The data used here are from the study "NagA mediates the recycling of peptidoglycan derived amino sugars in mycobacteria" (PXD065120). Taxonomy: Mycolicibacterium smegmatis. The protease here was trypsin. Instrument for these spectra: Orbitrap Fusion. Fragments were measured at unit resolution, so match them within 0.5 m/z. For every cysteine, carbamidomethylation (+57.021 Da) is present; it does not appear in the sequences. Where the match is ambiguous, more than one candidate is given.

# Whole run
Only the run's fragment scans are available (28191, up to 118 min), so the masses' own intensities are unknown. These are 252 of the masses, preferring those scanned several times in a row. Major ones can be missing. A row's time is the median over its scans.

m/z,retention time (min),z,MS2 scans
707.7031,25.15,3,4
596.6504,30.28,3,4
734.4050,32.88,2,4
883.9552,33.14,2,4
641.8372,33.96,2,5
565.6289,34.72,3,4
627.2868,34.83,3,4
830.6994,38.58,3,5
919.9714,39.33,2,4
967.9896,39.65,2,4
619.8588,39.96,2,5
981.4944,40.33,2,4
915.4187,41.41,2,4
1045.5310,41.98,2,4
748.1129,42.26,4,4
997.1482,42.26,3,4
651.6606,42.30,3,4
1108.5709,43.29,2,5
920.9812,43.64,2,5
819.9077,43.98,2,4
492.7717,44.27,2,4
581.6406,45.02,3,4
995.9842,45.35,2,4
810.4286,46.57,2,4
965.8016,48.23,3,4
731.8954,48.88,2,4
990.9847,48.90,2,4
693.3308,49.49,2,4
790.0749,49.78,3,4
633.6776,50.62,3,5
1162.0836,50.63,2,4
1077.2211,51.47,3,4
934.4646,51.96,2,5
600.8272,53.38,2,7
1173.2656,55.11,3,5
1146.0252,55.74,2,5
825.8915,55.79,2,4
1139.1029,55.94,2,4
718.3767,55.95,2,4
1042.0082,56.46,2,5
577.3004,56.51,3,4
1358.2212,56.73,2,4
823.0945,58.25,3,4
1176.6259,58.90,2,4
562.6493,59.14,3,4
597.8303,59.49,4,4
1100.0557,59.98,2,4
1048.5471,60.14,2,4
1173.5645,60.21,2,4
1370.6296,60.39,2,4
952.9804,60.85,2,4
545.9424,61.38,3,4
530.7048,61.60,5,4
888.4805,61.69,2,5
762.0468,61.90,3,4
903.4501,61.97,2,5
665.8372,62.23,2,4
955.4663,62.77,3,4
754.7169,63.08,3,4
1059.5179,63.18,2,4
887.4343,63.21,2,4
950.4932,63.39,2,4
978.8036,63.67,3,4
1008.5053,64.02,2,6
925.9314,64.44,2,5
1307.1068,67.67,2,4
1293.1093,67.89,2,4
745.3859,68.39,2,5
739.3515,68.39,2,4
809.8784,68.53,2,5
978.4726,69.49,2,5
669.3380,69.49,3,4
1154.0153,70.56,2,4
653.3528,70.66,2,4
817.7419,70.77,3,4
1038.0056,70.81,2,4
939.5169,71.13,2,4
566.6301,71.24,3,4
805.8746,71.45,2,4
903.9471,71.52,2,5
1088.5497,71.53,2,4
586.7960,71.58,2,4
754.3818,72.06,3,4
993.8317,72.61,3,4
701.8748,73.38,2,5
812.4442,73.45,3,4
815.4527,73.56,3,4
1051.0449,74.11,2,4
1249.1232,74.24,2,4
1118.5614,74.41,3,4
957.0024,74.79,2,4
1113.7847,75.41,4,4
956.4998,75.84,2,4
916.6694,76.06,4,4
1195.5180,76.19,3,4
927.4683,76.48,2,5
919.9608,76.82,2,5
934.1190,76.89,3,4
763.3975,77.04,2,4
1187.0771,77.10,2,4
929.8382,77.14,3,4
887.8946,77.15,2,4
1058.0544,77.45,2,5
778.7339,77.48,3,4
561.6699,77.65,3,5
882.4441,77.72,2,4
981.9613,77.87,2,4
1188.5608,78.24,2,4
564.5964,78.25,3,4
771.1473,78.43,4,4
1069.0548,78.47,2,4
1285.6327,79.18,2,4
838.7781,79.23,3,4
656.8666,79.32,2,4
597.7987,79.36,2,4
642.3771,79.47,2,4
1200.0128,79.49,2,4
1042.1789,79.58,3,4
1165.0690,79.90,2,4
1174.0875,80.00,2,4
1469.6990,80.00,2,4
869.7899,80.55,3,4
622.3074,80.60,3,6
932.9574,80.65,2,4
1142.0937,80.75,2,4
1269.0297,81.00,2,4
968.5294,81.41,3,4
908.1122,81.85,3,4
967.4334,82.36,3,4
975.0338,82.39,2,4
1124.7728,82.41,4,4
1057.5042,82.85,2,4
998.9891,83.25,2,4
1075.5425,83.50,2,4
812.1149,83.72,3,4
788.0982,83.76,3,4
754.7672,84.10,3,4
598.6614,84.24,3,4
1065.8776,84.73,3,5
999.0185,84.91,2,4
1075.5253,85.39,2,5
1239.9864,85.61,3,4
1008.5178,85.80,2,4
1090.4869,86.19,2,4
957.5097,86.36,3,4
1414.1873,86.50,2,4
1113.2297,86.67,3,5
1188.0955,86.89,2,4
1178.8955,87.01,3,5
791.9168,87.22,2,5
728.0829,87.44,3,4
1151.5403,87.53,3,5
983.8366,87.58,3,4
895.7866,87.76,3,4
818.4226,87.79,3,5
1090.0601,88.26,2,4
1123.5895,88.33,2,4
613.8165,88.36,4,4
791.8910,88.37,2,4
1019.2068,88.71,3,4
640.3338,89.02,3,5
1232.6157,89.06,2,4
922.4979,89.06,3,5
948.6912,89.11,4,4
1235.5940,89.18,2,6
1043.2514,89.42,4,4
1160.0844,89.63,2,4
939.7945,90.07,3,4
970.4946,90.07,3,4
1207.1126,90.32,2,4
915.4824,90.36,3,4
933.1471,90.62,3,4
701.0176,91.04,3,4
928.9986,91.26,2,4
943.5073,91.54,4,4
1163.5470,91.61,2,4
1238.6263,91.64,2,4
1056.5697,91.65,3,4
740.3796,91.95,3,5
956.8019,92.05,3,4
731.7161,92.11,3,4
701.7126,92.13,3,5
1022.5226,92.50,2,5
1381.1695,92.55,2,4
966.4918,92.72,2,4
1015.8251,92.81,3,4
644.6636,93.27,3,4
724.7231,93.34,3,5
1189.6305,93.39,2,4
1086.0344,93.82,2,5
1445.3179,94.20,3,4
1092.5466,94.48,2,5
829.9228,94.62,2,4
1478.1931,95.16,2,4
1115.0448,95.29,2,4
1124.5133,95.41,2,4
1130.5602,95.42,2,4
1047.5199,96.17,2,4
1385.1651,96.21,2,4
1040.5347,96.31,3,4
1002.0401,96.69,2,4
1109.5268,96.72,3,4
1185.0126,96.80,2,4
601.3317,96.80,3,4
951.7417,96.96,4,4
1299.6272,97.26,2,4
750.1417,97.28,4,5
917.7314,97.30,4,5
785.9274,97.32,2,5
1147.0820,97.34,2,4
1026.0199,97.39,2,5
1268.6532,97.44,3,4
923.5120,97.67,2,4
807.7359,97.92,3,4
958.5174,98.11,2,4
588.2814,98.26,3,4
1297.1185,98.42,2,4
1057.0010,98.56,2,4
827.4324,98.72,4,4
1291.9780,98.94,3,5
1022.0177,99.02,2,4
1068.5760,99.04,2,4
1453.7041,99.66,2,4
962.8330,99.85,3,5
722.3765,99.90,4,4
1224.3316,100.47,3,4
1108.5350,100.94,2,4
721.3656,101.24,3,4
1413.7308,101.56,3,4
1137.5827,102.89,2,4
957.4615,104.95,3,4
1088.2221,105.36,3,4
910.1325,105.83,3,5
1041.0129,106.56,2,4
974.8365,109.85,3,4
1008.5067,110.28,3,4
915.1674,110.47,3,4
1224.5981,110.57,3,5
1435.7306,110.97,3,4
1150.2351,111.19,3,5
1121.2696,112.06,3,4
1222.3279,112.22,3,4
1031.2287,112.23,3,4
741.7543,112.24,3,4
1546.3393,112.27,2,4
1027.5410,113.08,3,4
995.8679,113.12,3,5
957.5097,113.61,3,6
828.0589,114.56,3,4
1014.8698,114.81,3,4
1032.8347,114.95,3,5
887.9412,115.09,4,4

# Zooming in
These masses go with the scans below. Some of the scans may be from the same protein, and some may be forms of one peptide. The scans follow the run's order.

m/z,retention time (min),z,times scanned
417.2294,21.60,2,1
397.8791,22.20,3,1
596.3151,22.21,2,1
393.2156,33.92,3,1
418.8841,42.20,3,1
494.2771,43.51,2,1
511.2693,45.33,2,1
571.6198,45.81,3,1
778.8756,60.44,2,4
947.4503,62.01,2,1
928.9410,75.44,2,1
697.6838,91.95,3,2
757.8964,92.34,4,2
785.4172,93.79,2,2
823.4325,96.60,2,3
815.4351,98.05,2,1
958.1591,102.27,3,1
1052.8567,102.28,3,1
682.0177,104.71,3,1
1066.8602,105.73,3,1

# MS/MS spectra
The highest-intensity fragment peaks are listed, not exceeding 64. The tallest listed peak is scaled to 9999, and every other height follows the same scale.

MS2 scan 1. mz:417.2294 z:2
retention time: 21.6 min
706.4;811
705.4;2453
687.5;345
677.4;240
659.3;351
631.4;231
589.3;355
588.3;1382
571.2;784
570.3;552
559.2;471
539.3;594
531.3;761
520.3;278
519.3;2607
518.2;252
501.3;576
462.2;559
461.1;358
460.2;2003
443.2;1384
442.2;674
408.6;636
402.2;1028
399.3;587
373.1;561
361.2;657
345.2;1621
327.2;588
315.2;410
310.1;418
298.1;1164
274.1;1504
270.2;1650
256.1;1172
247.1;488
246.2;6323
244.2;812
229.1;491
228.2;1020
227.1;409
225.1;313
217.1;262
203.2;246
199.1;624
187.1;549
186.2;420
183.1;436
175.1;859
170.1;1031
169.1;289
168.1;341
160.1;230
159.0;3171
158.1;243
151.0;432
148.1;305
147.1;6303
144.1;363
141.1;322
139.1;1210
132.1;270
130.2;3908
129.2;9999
Suggested sequence: KWGTDVK - 99%
Fragment ions: 147.1 -> y1 +K, 246.2 -> y2 +V, 361.2 -> y3 +D, 462.2 -> y4 +T, 519.3 -> y5 +G, 705.4 -> y6 +W, 315.2 -> b2 +KW, 588.3 -> b5 +GTD, 129.2 -> y1-18, 228.2 -> y2-18, 501.3 -> y5-18, 298.1 -> b2-17, 570.3 -> b5-18, 571.2 -> b5-17, 659.3 -> a6, 159.0 -> imm(W), 520.3 -> y5 iso1, 589.3 -> b5 iso1, 706.4 -> y6 iso1

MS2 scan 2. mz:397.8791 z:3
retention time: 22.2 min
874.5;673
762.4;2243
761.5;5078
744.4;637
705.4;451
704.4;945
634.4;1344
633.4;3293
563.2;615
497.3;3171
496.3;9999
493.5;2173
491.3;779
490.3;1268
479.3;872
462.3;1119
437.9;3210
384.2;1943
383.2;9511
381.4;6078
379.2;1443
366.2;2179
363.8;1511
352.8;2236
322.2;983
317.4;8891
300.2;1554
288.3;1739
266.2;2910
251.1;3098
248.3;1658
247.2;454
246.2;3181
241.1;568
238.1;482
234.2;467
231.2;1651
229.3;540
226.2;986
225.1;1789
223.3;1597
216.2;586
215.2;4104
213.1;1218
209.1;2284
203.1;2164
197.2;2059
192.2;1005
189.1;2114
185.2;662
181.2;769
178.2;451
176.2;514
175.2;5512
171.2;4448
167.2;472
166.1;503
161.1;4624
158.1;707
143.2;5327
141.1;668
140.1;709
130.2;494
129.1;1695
Suggested sequence: STELGAHLHAR - 99%
Fragment ions: 175.2 -> y1 +R, 246.2 -> y2 +A, 383.2 -> y3 +H, 192.2 -> y3^2+, 496.3 -> y4 +L, 633.4 -> y5 +H, 317.4 -> y5^2+, 704.4 -> y6 +A, 352.8 -> y6^2+, 761.5 -> y7 +G, 381.4 -> y7^2+, 874.5 -> y8 +L, 437.9 -> y8^2+, 189.1 -> b2 +ST, 158.1 -> y1-17, 229.3 -> y2-17, 366.2 -> y3-17, 479.3 -> y4-17, 744.4 -> y7-17, 493.5 -> y9-18^2+, 171.2 -> b2-18, 300.2 -> b3-18, 161.1 -> a2, 384.2 -> y3 iso1, 497.3 -> y4 iso1, 634.4 -> y5 iso1, 705.4 -> y6 iso1, 762.4 -> y7 iso1

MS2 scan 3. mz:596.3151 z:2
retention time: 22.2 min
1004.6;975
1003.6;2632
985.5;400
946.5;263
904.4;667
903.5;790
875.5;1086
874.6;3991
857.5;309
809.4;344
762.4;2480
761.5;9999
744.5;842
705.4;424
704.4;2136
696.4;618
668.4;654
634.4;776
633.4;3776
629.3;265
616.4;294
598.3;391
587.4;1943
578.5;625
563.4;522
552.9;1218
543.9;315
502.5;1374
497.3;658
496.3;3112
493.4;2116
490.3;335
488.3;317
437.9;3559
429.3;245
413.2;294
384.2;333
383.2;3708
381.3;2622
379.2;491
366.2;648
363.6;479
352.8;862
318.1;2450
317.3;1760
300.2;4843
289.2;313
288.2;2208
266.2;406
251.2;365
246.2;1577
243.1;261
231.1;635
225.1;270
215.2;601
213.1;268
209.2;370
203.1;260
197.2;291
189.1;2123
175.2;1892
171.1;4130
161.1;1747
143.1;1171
The same neutral mass as scan 2, at another charge and at about the same time. Recurring here: scan 2's y5, y5^2+, y6, y6^2+, y7, y7^2+, y8 and y8^2+.
Suggested sequence: STELGAHLHAR - 99%
Fragment ions: 175.2 -> y1 +R, 246.2 -> y2 +A, 383.2 -> y3 +H, 496.3 -> y4 +L, 633.4 -> y5 +H, 317.3 -> y5^2+, 704.4 -> y6 +A, 352.8 -> y6^2+, 761.5 -> y7 +G, 381.3 -> y7^2+, 874.6 -> y8 +L, 437.9 -> y8^2+, 1003.6 -> y9 +E, 502.5 -> y9^2+, 552.9 -> y10^2+ +T, 189.1 -> b2 +ST, 318.1 -> b3 +E, 488.3 -> b5 +LG, 696.4 -> b7 +AH, 809.4 -> b8 +L, 946.5 -> b9 +H, 366.2 -> y3-17, 616.4 -> y5-17, 744.5 -> y7-17, 857.5 -> y8-17, 985.5 -> y9-18, 493.4 -> y9-18^2+, 171.1 -> b2-18, 300.2 -> b3-18, 413.2 -> b4-18, 161.1 -> a2, 668.4 -> a7, 587.4 -> precursor-18^2+, 384.2 -> y3 iso1, 497.3 -> y4 iso1, 634.4 -> y5 iso1, 705.4 -> y6 iso1, 762.4 -> y7 iso1, 875.5 -> y8 iso1, 1004.6 -> y9 iso1

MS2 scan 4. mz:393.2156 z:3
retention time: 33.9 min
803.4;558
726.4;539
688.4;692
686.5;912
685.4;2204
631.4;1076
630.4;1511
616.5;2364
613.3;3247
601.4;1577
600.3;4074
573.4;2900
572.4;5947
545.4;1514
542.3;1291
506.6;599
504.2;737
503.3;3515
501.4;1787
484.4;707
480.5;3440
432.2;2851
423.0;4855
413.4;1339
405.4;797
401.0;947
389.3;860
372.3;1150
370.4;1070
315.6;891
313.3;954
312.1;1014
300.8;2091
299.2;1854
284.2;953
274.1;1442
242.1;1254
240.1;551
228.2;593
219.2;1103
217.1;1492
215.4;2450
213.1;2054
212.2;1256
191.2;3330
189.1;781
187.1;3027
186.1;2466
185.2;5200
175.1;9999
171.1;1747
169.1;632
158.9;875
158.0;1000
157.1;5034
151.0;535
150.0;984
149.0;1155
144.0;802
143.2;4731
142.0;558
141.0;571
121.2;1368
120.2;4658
Suggested sequence: FADTLAEVRR - 99%
Fragment ions: 175.1 -> y1 +R, 630.4 -> y5, 315.6 -> y5^2+, 372.3 -> y6^2+ +L, 423.0 -> y7^2+ +T, 480.5 -> y8^2+ +D, 219.2 -> b2 +FA, 157.1 -> y1-18, 542.3 -> y4-17, 726.4 -> y6-17, 191.2 -> a2, 120.2 -> imm(F)

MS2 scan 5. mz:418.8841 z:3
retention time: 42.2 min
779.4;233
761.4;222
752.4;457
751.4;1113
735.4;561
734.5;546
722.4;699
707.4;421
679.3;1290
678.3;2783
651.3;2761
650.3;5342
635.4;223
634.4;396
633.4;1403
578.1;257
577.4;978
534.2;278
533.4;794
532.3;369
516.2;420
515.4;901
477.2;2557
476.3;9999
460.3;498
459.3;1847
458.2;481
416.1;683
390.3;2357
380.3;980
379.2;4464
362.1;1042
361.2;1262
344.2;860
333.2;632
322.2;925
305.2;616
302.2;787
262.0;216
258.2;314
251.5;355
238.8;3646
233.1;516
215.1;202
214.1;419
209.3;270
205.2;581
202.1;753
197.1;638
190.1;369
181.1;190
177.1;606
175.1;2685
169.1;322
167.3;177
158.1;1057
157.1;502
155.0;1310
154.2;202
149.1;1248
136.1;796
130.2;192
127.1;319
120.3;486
Suggested sequence: RGFGPYTPGFR - 99%
Fragment ions: 175.1 -> y1 +R, 322.2 -> y2 +F, 379.2 -> y3 +G, 476.3 -> y4 +P, 238.8 -> y4^2+, 577.4 -> y5 +T, 214.1 -> b2 +RG, 361.2 -> b3 +F, 515.4 -> b5 +GP, 258.2 -> b5^2+, 678.3 -> b6 +Y, 779.4 -> b7 +T, 390.3 -> b7^2+, 158.1 -> y1-17, 305.2 -> y2-17, 459.3 -> y4-17, 722.4 -> y6-18, 197.1 -> b2-17, 344.2 -> b3-17, 761.4 -> b7-18, 333.2 -> a3, 136.1 -> imm(Y), 380.3 -> y3 iso1, 460.3 -> y4-17 iso1, 477.2 -> y4 iso1, 516.2 -> b5 iso1, 679.3 -> b6 iso1

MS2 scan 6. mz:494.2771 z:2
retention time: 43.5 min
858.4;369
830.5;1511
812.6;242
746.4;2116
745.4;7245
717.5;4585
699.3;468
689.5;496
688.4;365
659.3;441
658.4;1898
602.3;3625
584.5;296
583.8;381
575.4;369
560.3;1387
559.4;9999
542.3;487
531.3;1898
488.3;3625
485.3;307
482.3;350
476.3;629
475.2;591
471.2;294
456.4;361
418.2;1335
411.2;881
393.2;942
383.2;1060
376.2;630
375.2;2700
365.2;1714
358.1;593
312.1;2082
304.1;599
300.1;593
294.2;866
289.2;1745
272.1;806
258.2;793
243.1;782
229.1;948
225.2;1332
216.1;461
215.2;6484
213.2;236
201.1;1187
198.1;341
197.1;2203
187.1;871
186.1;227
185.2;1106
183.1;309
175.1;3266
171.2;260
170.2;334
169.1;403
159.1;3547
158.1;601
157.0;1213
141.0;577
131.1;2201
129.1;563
Suggested sequence: ELSVALAER - 99%
Fragment ions: 175.1 -> y1 +R, 304.1 -> y2 +E, 375.2 -> y3 +A, 488.3 -> y4 +L, 559.4 -> y5 +A, 658.4 -> y6 +V, 745.4 -> y7 +S, 858.4 -> y8 +L, 243.1 -> b2 +EL, 157.0 -> y1-18, 358.1 -> y3-17, 471.2 -> y4-17, 542.3 -> y5-17, 225.2 -> b2-18, 312.1 -> b3-18, 411.2 -> b4-18, 482.3 -> b5-18, 215.2 -> a2, 485.3 -> precursor-18^2+, 376.2 -> y3 iso1, 560.3 -> y5 iso1, 659.3 -> y6 iso1, 746.4 -> y7 iso1

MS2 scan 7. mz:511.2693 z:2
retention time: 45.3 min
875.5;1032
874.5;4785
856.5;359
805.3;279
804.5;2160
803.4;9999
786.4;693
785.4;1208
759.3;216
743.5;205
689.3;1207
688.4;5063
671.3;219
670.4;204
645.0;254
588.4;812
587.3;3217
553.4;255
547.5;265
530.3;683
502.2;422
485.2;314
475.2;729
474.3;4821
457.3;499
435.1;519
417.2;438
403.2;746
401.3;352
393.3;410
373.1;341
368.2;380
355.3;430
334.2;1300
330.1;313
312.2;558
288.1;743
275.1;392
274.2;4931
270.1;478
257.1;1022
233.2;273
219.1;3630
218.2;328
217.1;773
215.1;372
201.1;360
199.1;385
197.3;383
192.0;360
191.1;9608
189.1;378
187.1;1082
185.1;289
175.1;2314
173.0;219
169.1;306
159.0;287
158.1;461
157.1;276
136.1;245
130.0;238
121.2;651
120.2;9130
Compared with scan 4, this peptide measures about 156.10 Da lighter. Recurring here: scan 4's b2 and y1. Shifted by that mass: scan 4's y5 to 474.3 (y4 here).
Suggested sequence: FADTLAEVR - 99%
Fragment ions: 175.1 -> y1 +R, 274.2 -> y2 +V, 403.2 -> y3 +E, 474.3 -> y4 +A, 587.3 -> y5 +L, 688.4 -> y6 +T, 803.4 -> y7 +D, 874.5 -> y8 +A, 219.1 -> b2 +FA, 334.2 -> b3 +D, 435.1 -> b4 +T, 157.1 -> y1-18, 257.1 -> y2-17, 457.3 -> y4-17, 670.4 -> y6-18, 785.4 -> y7-18, 856.5 -> y8-18, 201.1 -> b2-18, 417.2 -> b4-18, 530.3 -> b5-18, 191.1 -> a2, 475.2 -> y4 iso1, 588.4 -> y5 iso1, 689.3 -> y6 iso1, 804.5 -> y7 iso1, 875.5 -> y8 iso1

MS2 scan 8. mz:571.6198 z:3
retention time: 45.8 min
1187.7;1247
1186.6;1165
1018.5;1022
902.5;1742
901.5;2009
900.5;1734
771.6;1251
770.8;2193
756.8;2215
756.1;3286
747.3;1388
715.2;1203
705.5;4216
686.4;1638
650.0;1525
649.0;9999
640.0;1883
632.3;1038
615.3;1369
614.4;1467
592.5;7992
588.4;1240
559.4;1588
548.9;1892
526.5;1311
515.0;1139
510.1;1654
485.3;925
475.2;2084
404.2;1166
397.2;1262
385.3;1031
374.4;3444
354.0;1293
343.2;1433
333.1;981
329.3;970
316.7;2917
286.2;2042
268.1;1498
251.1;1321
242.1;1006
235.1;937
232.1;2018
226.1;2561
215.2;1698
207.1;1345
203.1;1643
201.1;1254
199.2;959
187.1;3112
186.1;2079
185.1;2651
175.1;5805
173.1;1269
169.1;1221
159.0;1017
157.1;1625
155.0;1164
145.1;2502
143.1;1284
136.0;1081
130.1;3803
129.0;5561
Suggested sequence: TTTIISFSDDETARR - 99%
Fragment ions: 175.1 -> y1 +R, 632.3 -> y5, 316.7 -> y5^2+, 747.3 -> y6 +D, 548.9 -> y9^2+ +FSD, 592.5 -> y10^2+ +S, 649.0 -> y11^2+ +I, 705.5 -> y12^2+ +I, 756.1 -> y13^2+ +T, 203.1 -> b2 +TT, 157.1 -> y1-18, 385.3 -> y3-17, 485.3 -> y4-18, 614.4 -> y5-18, 185.1 -> b2-18, 286.2 -> b3-18

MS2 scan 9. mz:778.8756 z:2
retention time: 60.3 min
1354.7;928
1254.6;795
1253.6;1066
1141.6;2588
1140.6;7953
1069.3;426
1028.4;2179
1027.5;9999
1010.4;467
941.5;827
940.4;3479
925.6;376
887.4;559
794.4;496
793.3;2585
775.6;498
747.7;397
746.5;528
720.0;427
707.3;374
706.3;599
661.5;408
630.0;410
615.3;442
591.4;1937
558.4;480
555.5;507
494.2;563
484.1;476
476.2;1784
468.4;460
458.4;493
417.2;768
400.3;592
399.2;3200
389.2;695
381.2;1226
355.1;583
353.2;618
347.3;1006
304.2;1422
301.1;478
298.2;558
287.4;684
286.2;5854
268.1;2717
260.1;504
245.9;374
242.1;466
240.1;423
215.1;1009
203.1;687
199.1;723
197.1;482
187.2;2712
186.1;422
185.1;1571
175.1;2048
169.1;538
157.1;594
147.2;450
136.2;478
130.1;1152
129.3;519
Against scan 8, this peptide measures about 156.10 Da lighter. Recurring here: that scan's b2. Moved by the same mass: that scan's y5 to 476.2 (y4 here), y6 to 591.4 (y5 here).
Suggested sequence: TTTIISFSDDETAR - 99%
Fragment ions: 347.3 -> y3 +TAR, 476.2 -> y4 +E, 591.4 -> y5 +D, 706.3 -> y6 +D, 793.3 -> y7 +S, 940.4 -> y8 +F, 1027.5 -> y9 +S, 1140.6 -> y10 +I, 1253.6 -> y11 +I, 1354.7 -> y12 +T, 203.1 -> b2 +TT, 304.2 -> b3 +T, 417.2 -> b4 +I, 157.1 -> y1-18, 1010.4 -> y9-17, 185.1 -> b2-18, 286.2 -> b3-18, 399.2 -> b4-18, 746.5 -> b7-18, 389.2 -> a4, 175.1 -> y1 or a2, 400.3 -> b4-18 iso1, 794.4 -> y7 iso1, 941.5 -> y8 iso1, 1028.4 -> y9 iso1, 1141.6 -> y10 iso1, 1254.6 -> y11 iso1

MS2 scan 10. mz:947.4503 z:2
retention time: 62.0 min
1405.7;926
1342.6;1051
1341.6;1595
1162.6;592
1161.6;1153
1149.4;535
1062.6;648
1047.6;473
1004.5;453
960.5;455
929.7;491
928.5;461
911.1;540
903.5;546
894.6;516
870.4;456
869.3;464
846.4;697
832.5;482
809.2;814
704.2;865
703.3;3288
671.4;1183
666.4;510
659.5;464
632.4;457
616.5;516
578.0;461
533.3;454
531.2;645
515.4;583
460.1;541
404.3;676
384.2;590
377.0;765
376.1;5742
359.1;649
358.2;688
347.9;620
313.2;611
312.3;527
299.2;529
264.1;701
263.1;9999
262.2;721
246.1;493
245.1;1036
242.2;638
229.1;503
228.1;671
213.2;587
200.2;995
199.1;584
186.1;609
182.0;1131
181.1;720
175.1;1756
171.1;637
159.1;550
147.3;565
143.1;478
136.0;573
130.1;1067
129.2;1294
Suggested sequence: DM(ox)ILPM(ox)NSGAEAVESGIK - 99%
Fragment ions: 147.3 -> y1 +K, 404.3 -> y4 +SGI, 533.3 -> y5 +E, 632.4 -> y6 +V, 703.3 -> y7 +A, 832.5 -> y8 +E, 903.5 -> y9 +A, 960.5 -> y10 +G, 1047.6 -> y11 +S, 1161.6 -> y12 +N, 1405.7 -> y14 +PM(ox), 263.1 -> b2 +DM(ox), 376.1 -> b3 +I, 1062.6 -> b10, 129.2 -> y1-18, 242.2 -> y2-18, 299.2 -> y3-18, 245.1 -> b2-18, 358.2 -> b3-18, 377.0 -> b3 iso1, 704.2 -> y7 iso1, 1162.6 -> y12 iso1

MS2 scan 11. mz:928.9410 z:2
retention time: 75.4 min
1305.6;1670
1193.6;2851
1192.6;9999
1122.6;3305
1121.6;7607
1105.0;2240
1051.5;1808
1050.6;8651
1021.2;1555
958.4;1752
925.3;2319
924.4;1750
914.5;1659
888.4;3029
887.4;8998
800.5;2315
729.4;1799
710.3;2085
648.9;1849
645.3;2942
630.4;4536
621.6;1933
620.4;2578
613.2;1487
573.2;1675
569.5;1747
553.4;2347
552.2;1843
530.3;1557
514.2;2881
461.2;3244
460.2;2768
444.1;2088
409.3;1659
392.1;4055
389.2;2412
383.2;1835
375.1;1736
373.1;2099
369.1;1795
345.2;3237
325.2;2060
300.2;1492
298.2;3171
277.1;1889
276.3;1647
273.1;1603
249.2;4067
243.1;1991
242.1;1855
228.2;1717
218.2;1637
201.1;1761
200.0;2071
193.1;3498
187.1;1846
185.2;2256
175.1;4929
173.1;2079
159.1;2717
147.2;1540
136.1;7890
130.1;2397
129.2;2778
Suggested sequence: YLDCLAAYSAVNFGHR - 99%
Fragment ions: 175.1 -> y1 +R, 369.1 -> y3 +GH, 630.4 -> y5 +NF, 729.4 -> y6 +V, 800.5 -> y7 +A, 887.4 -> y8 +S, 1050.6 -> y9 +Y, 1121.6 -> y10 +A, 1192.6 -> y11 +A, 1305.6 -> y12 +L, 277.1 -> b2 +YL, 392.1 -> b3 +D, 552.2 -> b4 +C, 249.2 -> a2, 888.4 -> y8 iso1, 1051.5 -> y9 iso1, 1122.6 -> y10 iso1, 1193.6 -> y11 iso1

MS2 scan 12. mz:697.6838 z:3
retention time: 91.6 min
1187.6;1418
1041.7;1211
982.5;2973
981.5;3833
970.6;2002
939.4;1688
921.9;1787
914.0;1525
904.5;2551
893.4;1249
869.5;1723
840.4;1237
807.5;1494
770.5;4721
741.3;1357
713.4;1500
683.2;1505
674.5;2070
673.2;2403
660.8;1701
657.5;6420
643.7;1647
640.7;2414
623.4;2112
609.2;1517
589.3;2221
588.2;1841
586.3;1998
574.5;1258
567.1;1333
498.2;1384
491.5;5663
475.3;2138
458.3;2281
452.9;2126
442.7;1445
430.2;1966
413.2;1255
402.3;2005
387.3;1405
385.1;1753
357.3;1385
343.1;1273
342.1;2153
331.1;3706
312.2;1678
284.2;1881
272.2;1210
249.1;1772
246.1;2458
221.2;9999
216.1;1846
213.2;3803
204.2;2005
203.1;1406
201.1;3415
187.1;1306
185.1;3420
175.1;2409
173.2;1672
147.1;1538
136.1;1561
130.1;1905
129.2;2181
Suggested sequence: TFACEHWGVVPDVYLLGK - 90%
Fragment ions: 147.1 -> y1 +K, 204.2 -> y2 +G, 430.2 -> y4 +LL, 807.5 -> y7 +DVY, 904.5 -> y8 +P, 452.9 -> y8^2+, 673.2 -> y12^2+, 921.9 -> y16^2+, 249.1 -> b2 +TF, 609.2 -> b5 +ACE, 1187.6 -> b10, 129.2 -> y1-18, 187.1 -> y2-17, 674.5 -> y6-18, 221.2 -> a2, 136.1 -> imm(Y)

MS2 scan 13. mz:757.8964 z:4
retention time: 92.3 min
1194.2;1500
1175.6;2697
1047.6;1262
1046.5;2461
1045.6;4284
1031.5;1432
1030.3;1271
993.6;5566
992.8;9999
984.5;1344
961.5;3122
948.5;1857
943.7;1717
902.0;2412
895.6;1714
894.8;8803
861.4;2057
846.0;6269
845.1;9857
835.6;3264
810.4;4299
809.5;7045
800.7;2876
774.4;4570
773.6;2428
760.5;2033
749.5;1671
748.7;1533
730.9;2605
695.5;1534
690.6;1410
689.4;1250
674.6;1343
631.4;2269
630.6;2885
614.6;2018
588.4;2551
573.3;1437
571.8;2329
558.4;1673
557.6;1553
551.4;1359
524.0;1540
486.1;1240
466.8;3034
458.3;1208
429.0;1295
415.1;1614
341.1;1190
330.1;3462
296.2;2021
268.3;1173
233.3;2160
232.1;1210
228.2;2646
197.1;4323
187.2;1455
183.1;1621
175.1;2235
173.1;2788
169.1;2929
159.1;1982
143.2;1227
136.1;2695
Suggested sequence: YVAHNYSPLPVVAASAEGVWITDVTGRR - 90%
Fragment ions: 175.1 -> y1 +R, 588.4 -> y5, 630.6 -> y11^2+, 774.4 -> y14^2+ +SAE, 809.5 -> y15^2+ +A, 845.1 -> y16^2+ +A, 894.8 -> y17^2+ +V, 992.8 -> y19^2+ +PV, 835.6 -> b7, 466.8 -> b8^2+ +P, 1045.6 -> b9 +L, 571.8 -> b10^2+ +P, 136.1 -> imm(Y), 159.1 -> imm(W), 1046.5 -> b9 iso1

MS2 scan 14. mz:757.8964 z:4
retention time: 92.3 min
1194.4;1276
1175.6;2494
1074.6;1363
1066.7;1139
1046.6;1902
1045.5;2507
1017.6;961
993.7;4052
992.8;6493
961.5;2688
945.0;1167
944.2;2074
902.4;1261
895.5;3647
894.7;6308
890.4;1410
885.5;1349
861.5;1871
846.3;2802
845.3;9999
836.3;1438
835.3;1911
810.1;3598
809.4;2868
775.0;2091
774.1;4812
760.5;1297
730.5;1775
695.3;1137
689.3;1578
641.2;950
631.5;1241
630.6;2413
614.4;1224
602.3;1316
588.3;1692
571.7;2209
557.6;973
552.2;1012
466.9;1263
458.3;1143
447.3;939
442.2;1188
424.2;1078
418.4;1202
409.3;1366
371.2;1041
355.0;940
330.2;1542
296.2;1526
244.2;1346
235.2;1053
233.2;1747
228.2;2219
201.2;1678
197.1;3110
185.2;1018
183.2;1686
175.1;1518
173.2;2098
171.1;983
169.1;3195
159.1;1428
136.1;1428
Same precursor as scan 13 and at about the same time. The peaks in common include that scan's y1, y5, y11^2+, y14^2+, y15^2+, y16^2+, y17^2+ and y19^2+.
Suggested sequence: YVAHNYSPLPVVAASAEGVWITDVTGRR - 99%
Fragment ions: 175.1 -> y1 +R, 588.3 -> y5, 630.6 -> y11^2+, 774.1 -> y14^2+ +SAE, 809.4 -> y15^2+ +A, 845.3 -> y16^2+ +A, 894.7 -> y17^2+ +V, 944.2 -> y18^2+ +V, 992.8 -> y19^2+ +P, 835.3 -> b7, 418.4 -> b7^2+, 466.9 -> b8^2+ +P, 1045.5 -> b9 +L, 571.7 -> b10^2+ +P, 371.2 -> y3-17, 235.2 -> a2, 730.5 -> y13^2+ or b6-18, 885.5 -> b17^2+ or y17-18^2+, 136.1 -> imm(Y), 159.1 -> imm(W), 1046.6 -> b9 iso1

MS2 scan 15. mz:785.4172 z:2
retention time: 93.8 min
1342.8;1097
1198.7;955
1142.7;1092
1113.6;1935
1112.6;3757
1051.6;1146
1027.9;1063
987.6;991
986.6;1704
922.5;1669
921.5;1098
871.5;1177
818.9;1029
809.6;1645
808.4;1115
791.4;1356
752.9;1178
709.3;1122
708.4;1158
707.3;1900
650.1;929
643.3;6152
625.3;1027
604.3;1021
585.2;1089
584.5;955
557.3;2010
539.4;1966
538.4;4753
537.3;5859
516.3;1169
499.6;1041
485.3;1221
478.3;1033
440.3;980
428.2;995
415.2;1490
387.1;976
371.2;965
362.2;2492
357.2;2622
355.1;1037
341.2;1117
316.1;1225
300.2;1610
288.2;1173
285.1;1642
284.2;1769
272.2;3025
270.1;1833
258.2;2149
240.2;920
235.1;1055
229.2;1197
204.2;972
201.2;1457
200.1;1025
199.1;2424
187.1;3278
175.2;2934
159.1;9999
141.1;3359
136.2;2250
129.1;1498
Suggested sequence: GLWAGVDIDPALGTGK - 99%
Fragment ions: 204.2 -> y2 +GK, 362.2 -> y4 +GT, 643.3 -> y7 +PAL, 871.5 -> y9 +ID, 986.6 -> y10 +D, 1142.7 -> y12 +GV, 357.2 -> b3 +GLW, 428.2 -> b4 +A, 485.3 -> b5 +G, 584.5 -> b6 +V, 129.1 -> y1-18, 187.1 -> y2-17, 288.2 -> y3-17, 625.3 -> y7-18, 159.1 -> imm(W), 987.6 -> y10 iso1

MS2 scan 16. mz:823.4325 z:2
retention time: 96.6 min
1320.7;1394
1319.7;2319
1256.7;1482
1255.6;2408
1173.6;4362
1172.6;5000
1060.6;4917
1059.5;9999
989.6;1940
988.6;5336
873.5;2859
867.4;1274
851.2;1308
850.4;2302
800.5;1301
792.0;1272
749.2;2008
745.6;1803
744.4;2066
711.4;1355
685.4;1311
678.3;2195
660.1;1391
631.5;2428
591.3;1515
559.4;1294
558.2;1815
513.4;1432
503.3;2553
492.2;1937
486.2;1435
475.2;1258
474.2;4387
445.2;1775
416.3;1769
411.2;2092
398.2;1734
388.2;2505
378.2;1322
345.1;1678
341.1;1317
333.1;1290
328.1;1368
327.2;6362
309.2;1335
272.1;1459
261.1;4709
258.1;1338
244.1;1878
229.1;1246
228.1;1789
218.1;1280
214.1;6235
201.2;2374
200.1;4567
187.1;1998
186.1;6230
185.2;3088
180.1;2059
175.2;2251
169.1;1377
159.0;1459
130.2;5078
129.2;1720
Suggested sequence: NVLM(ox)IADEIQSGLAR - 99%
Fragment ions: 175.2 -> y1 +R, 416.3 -> y4 +GLA, 503.3 -> y5 +S, 631.5 -> y6 +Q, 744.4 -> y7 +I, 873.5 -> y8 +E, 988.6 -> y9 +D, 1059.5 -> y10 +A, 1172.6 -> y11 +I, 1319.7 -> y12 +M(ox), 214.1 -> b2 +NV, 327.2 -> b3 +L, 474.2 -> b4 +M(ox), 228.1 -> y2-18, 341.1 -> y3-18, 398.2 -> y4-18, 309.2 -> b3-18, 186.1 -> a2, 559.4 -> a5, 475.2 -> b4 iso1, 989.6 -> y9 iso1, 1060.6 -> y10 iso1, 1173.6 -> y11 iso1, 1320.7 -> y12 iso1

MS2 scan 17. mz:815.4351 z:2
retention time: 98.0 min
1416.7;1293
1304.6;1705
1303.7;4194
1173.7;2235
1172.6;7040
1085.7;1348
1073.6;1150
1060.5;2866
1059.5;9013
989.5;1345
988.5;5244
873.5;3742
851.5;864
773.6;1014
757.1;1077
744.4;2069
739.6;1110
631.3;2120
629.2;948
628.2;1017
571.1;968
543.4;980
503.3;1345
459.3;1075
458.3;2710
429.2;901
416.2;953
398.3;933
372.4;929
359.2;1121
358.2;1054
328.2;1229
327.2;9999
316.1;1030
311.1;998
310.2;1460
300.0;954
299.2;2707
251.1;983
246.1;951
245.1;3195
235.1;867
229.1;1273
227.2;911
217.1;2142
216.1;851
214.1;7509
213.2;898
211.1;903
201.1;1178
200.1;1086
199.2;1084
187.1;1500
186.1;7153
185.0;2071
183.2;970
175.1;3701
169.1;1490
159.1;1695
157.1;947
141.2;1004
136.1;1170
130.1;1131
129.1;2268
Against scan 16, the neutral mass is about 15.99 Da lighter. Recurring here: that scan's y4, y5, y6, y7, y8, y9, y10 and y11. Shifted by that mass: scan 16's b4 to 458.3, y12 to 1303.7.
Suggested sequence: NVLMIADEIQSGLAR - 99%
Fragment ions: 175.1 -> y1 +R, 359.2 -> y3 +LA, 416.2 -> y4 +G, 503.3 -> y5 +S, 631.3 -> y6 +Q, 744.4 -> y7 +I, 873.5 -> y8 +E, 988.5 -> y9 +D, 1059.5 -> y10 +A, 1172.6 -> y11 +I, 1303.7 -> y12 +M, 1416.7 -> y13 +L, 214.1 -> b2 +NV, 327.2 -> b3 +L, 458.3 -> b4 +M, 157.1 -> y1-18, 229.1 -> y2-17, 398.3 -> y4-18, 310.2 -> b3-17, 186.1 -> a2, 299.2 -> a3, 543.4 -> a5, 459.3 -> b4 iso1, 989.5 -> y9 iso1, 1060.5 -> y10 iso1, 1173.7 -> y11 iso1, 1304.6 -> y12 iso1

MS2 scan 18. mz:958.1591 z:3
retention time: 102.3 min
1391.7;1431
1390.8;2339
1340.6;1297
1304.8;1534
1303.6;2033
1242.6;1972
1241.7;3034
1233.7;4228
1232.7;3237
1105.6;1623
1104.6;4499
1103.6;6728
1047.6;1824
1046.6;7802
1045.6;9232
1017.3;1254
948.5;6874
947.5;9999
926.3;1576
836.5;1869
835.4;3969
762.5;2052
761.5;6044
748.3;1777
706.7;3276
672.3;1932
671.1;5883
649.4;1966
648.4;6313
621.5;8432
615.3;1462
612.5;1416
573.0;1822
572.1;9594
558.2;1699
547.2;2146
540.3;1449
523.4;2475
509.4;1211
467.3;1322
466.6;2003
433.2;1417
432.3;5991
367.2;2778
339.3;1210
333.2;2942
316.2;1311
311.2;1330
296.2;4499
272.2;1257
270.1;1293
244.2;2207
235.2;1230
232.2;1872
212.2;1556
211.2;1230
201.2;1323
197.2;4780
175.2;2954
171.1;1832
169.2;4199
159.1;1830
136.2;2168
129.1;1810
Compared with scan 13, this peptide measures about 156.10 Da lighter. The peaks in common include scan 13's b7, b9, b10^2+ and y1. Shifted by that mass: scan 13's y5 to 432.3 (y4 here).
Suggested sequence: YVAHNYSPLPVVAASAEGVWITDVTGR - 99%
Fragment ions: 175.2 -> y1 +R, 232.2 -> y2 +G, 333.2 -> y3 +T, 432.3 -> y4 +V, 547.2 -> y5 +D, 648.4 -> y6 +T, 761.5 -> y7 +I, 947.5 -> y8 +W, 1046.6 -> y9 +V, 1103.6 -> y10 +G, 1232.7 -> y11 +E, 1303.6 -> y12 +A, 1390.8 -> y13 +S, 748.3 -> b6, 835.4 -> b7 +S, 1045.6 -> b9 +PL, 523.4 -> b9^2+, 572.1 -> b10^2+ +P, 1241.7 -> b11 +V, 621.5 -> b11^2+, 671.1 -> b12^2+ +V, 706.7 -> b13^2+ +A, 235.2 -> a2, 316.2 -> b3-18 or y3-17, 1340.6 -> b12 or b26-18^2+, 136.2 -> imm(Y), 159.1 -> imm(W), 433.2 -> y4 iso1, 649.4 -> y6 iso1, 762.5 -> y7 iso1, 836.5 -> b7 iso1, 948.5 -> y8 iso1, 1047.6 -> y9 iso1, 1104.6 -> y10 iso1, 1242.6 -> b11 iso1, 1304.8 -> y12 iso1, 1391.7 -> y13 iso1

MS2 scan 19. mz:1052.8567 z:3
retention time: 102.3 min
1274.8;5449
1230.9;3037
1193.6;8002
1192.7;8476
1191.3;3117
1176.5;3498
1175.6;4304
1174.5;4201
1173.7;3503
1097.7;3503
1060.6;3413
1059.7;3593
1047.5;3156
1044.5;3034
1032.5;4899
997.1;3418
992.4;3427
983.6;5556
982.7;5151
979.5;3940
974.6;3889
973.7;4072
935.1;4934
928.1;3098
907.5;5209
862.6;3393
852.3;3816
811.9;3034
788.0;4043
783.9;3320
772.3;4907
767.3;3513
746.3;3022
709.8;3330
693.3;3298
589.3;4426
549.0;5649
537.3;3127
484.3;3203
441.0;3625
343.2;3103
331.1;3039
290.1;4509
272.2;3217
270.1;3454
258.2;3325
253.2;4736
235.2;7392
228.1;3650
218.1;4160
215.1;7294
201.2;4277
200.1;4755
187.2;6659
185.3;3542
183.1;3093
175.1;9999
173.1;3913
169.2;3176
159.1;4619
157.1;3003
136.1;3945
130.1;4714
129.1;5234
Suggested sequence: TILDNVNHGLDPHDAGAAATSIAEAIALDDR - 90%
Fragment ions: 175.1 -> y1 +R, 290.1 -> y2 +D, 589.3 -> y5 +ALD, 973.7 -> y9, 1173.7 -> y11 +SI, 1274.8 -> y12 +T, 215.1 -> b2 +TI, 907.5 -> b8, 992.4 -> b20^2+, 157.1 -> y1-18, 187.2 -> a2, 1192.7 -> b11 or b24^2+

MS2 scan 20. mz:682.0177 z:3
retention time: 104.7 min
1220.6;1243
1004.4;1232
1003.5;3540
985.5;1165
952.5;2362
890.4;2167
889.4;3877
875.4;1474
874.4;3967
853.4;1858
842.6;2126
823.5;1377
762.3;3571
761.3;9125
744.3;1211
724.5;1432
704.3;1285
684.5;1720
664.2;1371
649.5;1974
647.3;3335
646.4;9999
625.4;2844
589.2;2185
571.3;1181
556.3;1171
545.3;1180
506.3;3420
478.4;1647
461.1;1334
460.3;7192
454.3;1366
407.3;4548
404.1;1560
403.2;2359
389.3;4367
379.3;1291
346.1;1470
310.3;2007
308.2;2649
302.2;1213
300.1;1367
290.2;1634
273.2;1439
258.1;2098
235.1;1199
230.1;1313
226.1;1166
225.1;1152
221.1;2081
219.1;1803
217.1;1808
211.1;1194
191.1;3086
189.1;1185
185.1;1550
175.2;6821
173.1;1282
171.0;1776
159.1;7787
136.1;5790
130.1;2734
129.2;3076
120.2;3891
Suggested sequence: FAPPLVVTSEEIDWAVDR - 99%
Fragment ions: 175.2 -> y1 +R, 290.2 -> y2 +D, 389.3 -> y3 +V, 460.3 -> y4 +A, 646.4 -> y5 +W, 761.3 -> y6 +D, 874.4 -> y7 +I, 1003.5 -> y8 +E, 219.1 -> b2 +FA, 625.4 -> b6, 724.5 -> b7 +V, 985.5 -> y8-18, 191.1 -> a2, 120.2 -> imm(F), 159.1 -> imm(W), 461.1 -> y4 iso1, 647.3 -> y5 iso1, 762.3 -> y6 iso1, 875.4 -> y7 iso1, 1004.4 -> y8 iso1

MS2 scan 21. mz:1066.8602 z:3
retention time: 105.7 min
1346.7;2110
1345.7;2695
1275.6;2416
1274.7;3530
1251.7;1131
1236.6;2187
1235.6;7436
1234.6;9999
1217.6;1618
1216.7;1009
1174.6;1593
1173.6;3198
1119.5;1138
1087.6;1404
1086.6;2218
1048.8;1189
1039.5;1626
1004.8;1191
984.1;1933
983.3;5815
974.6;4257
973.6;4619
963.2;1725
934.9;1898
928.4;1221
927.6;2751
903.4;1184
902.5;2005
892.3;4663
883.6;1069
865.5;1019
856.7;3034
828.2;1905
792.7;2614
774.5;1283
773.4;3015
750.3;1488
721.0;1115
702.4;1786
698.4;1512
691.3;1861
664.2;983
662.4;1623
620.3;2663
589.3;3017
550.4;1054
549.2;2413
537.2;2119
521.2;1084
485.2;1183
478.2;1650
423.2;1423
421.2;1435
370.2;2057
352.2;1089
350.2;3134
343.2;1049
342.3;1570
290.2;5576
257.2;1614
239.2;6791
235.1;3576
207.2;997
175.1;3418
Against scan 19, the neutral mass is about 42.01 Da heavier. The peaks in common include that scan's y1, y2, y5, y9, y11 and y12. Shifted by that mass: that scan's b2 to 257.2.
Suggested sequence: (ac)-TILDNVNHGLDPHDAGAAATSIAEAIALDDR - 99%
Fragment ions: 175.1 -> y1 +R, 290.2 -> y2 +D, 589.3 -> y5 +ALD, 702.4 -> y6 +I, 773.4 -> y7 +A, 902.5 -> y8 +E, 973.6 -> y9 +A, 1086.6 -> y10 +I, 1173.6 -> y11 +S, 1274.7 -> y12 +T, 1345.7 -> y13 +A, 934.9 -> y19^2+, 983.3 -> y20^2+ +P, 257.2 -> b2 +(ac)-TI, 370.2 -> b3 +L, 485.2 -> b4 +D, 698.4 -> b6 +NV, 1119.5 -> b10, 1234.6 -> b11 +D, 828.2 -> b15^2+, 856.7 -> b16^2+ +G, 892.3 -> b17^2+ +A, 927.6 -> b18^2+ +A, 963.2 -> b19^2+ +A, 239.2 -> b2-18, 352.2 -> b3-18, 1216.7 -> b11-18, 1217.6 -> b11-17, 342.3 -> a3, 774.5 -> y7 iso1, 903.4 -> y8 iso1, 1087.6 -> y10 iso1, 1174.6 -> y11 iso1, 1235.6 -> b11 iso1, 1275.6 -> y12 iso1, 1346.7 -> y13 iso1

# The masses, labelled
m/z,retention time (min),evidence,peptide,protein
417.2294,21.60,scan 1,KWGTDVK,ornithine aminotransferase (I7G3X8)
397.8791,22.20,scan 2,STELGAHLHAR,ornithine aminotransferase (I7G3X8)
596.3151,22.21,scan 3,STELGAHLHAR,ornithine aminotransferase (I7G3X8)
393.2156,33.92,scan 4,FADTLAEVRR,ornithine aminotransferase (I7G3X8)
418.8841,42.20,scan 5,RGFGPYTPGFR,ornithine aminotransferase (I7G3X8)
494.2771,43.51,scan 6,ELSVALAER,ornithine aminotransferase (I7G3X8)
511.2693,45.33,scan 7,FADTLAEVR,ornithine aminotransferase (I7G3X8)
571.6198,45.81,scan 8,TTTIISFSDDETARR,ornithine aminotransferase (I7G3X8)
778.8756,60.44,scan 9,TTTIISFSDDETAR,ornithine aminotransferase (I7G3X8)
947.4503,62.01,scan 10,DM(ox)ILPM(ox)NSGAEAVESGIK,ornithine aminotransferase (I7G3X8)
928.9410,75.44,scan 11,YLDCLAAYSAVNFGHR,ornithine aminotransferase (I7G3X8)
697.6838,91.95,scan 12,TFACEHWGVVPDVYLLGK,ornithine aminotransferase (I7G3X8)
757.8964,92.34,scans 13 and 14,YVAHNYSPLPVVAASAEGVWITDVTGRR,ornithine aminotransferase (I7G3X8)
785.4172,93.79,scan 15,GLWAGVDIDPALGTGK,ornithine aminotransferase (I7G3X8)
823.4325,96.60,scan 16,NVLM(ox)IADEIQSGLAR,ornithine aminotransferase (I7G3X8)
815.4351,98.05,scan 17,NVLMIADEIQSGLAR,ornithine aminotransferase (I7G3X8)
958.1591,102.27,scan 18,YVAHNYSPLPVVAASAEGVWITDVTGR,ornithine aminotransferase (I7G3X8)
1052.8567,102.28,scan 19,TILDNVNHGLDPHDAGAAATSIAEAIALDDR,ornithine aminotransferase (I7G3X8)
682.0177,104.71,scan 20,FAPPLVVTSEEIDWAVDR,ornithine aminotransferase (I7G3X8)
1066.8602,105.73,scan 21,(ac)-TILDNVNHGLDPHDAGAAATSIAEAIALDDR,ornithine aminotransferase (I7G3X8)

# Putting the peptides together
- Scans 1, 2, 3, 4, 5, 6, 7, 8, 9, 10, 11, 12, 13, 14, 15, 16, 17, 18, 19, 20 and 21: 17 peptides of ornithine aminotransferase (MSMEI_1378, I7G3X8). These scans cover residues 10-84, 125-142, 146-152, 172-196, 247-261, 265-282, 339-349, 365-389 and 403-430 of its 430 residues.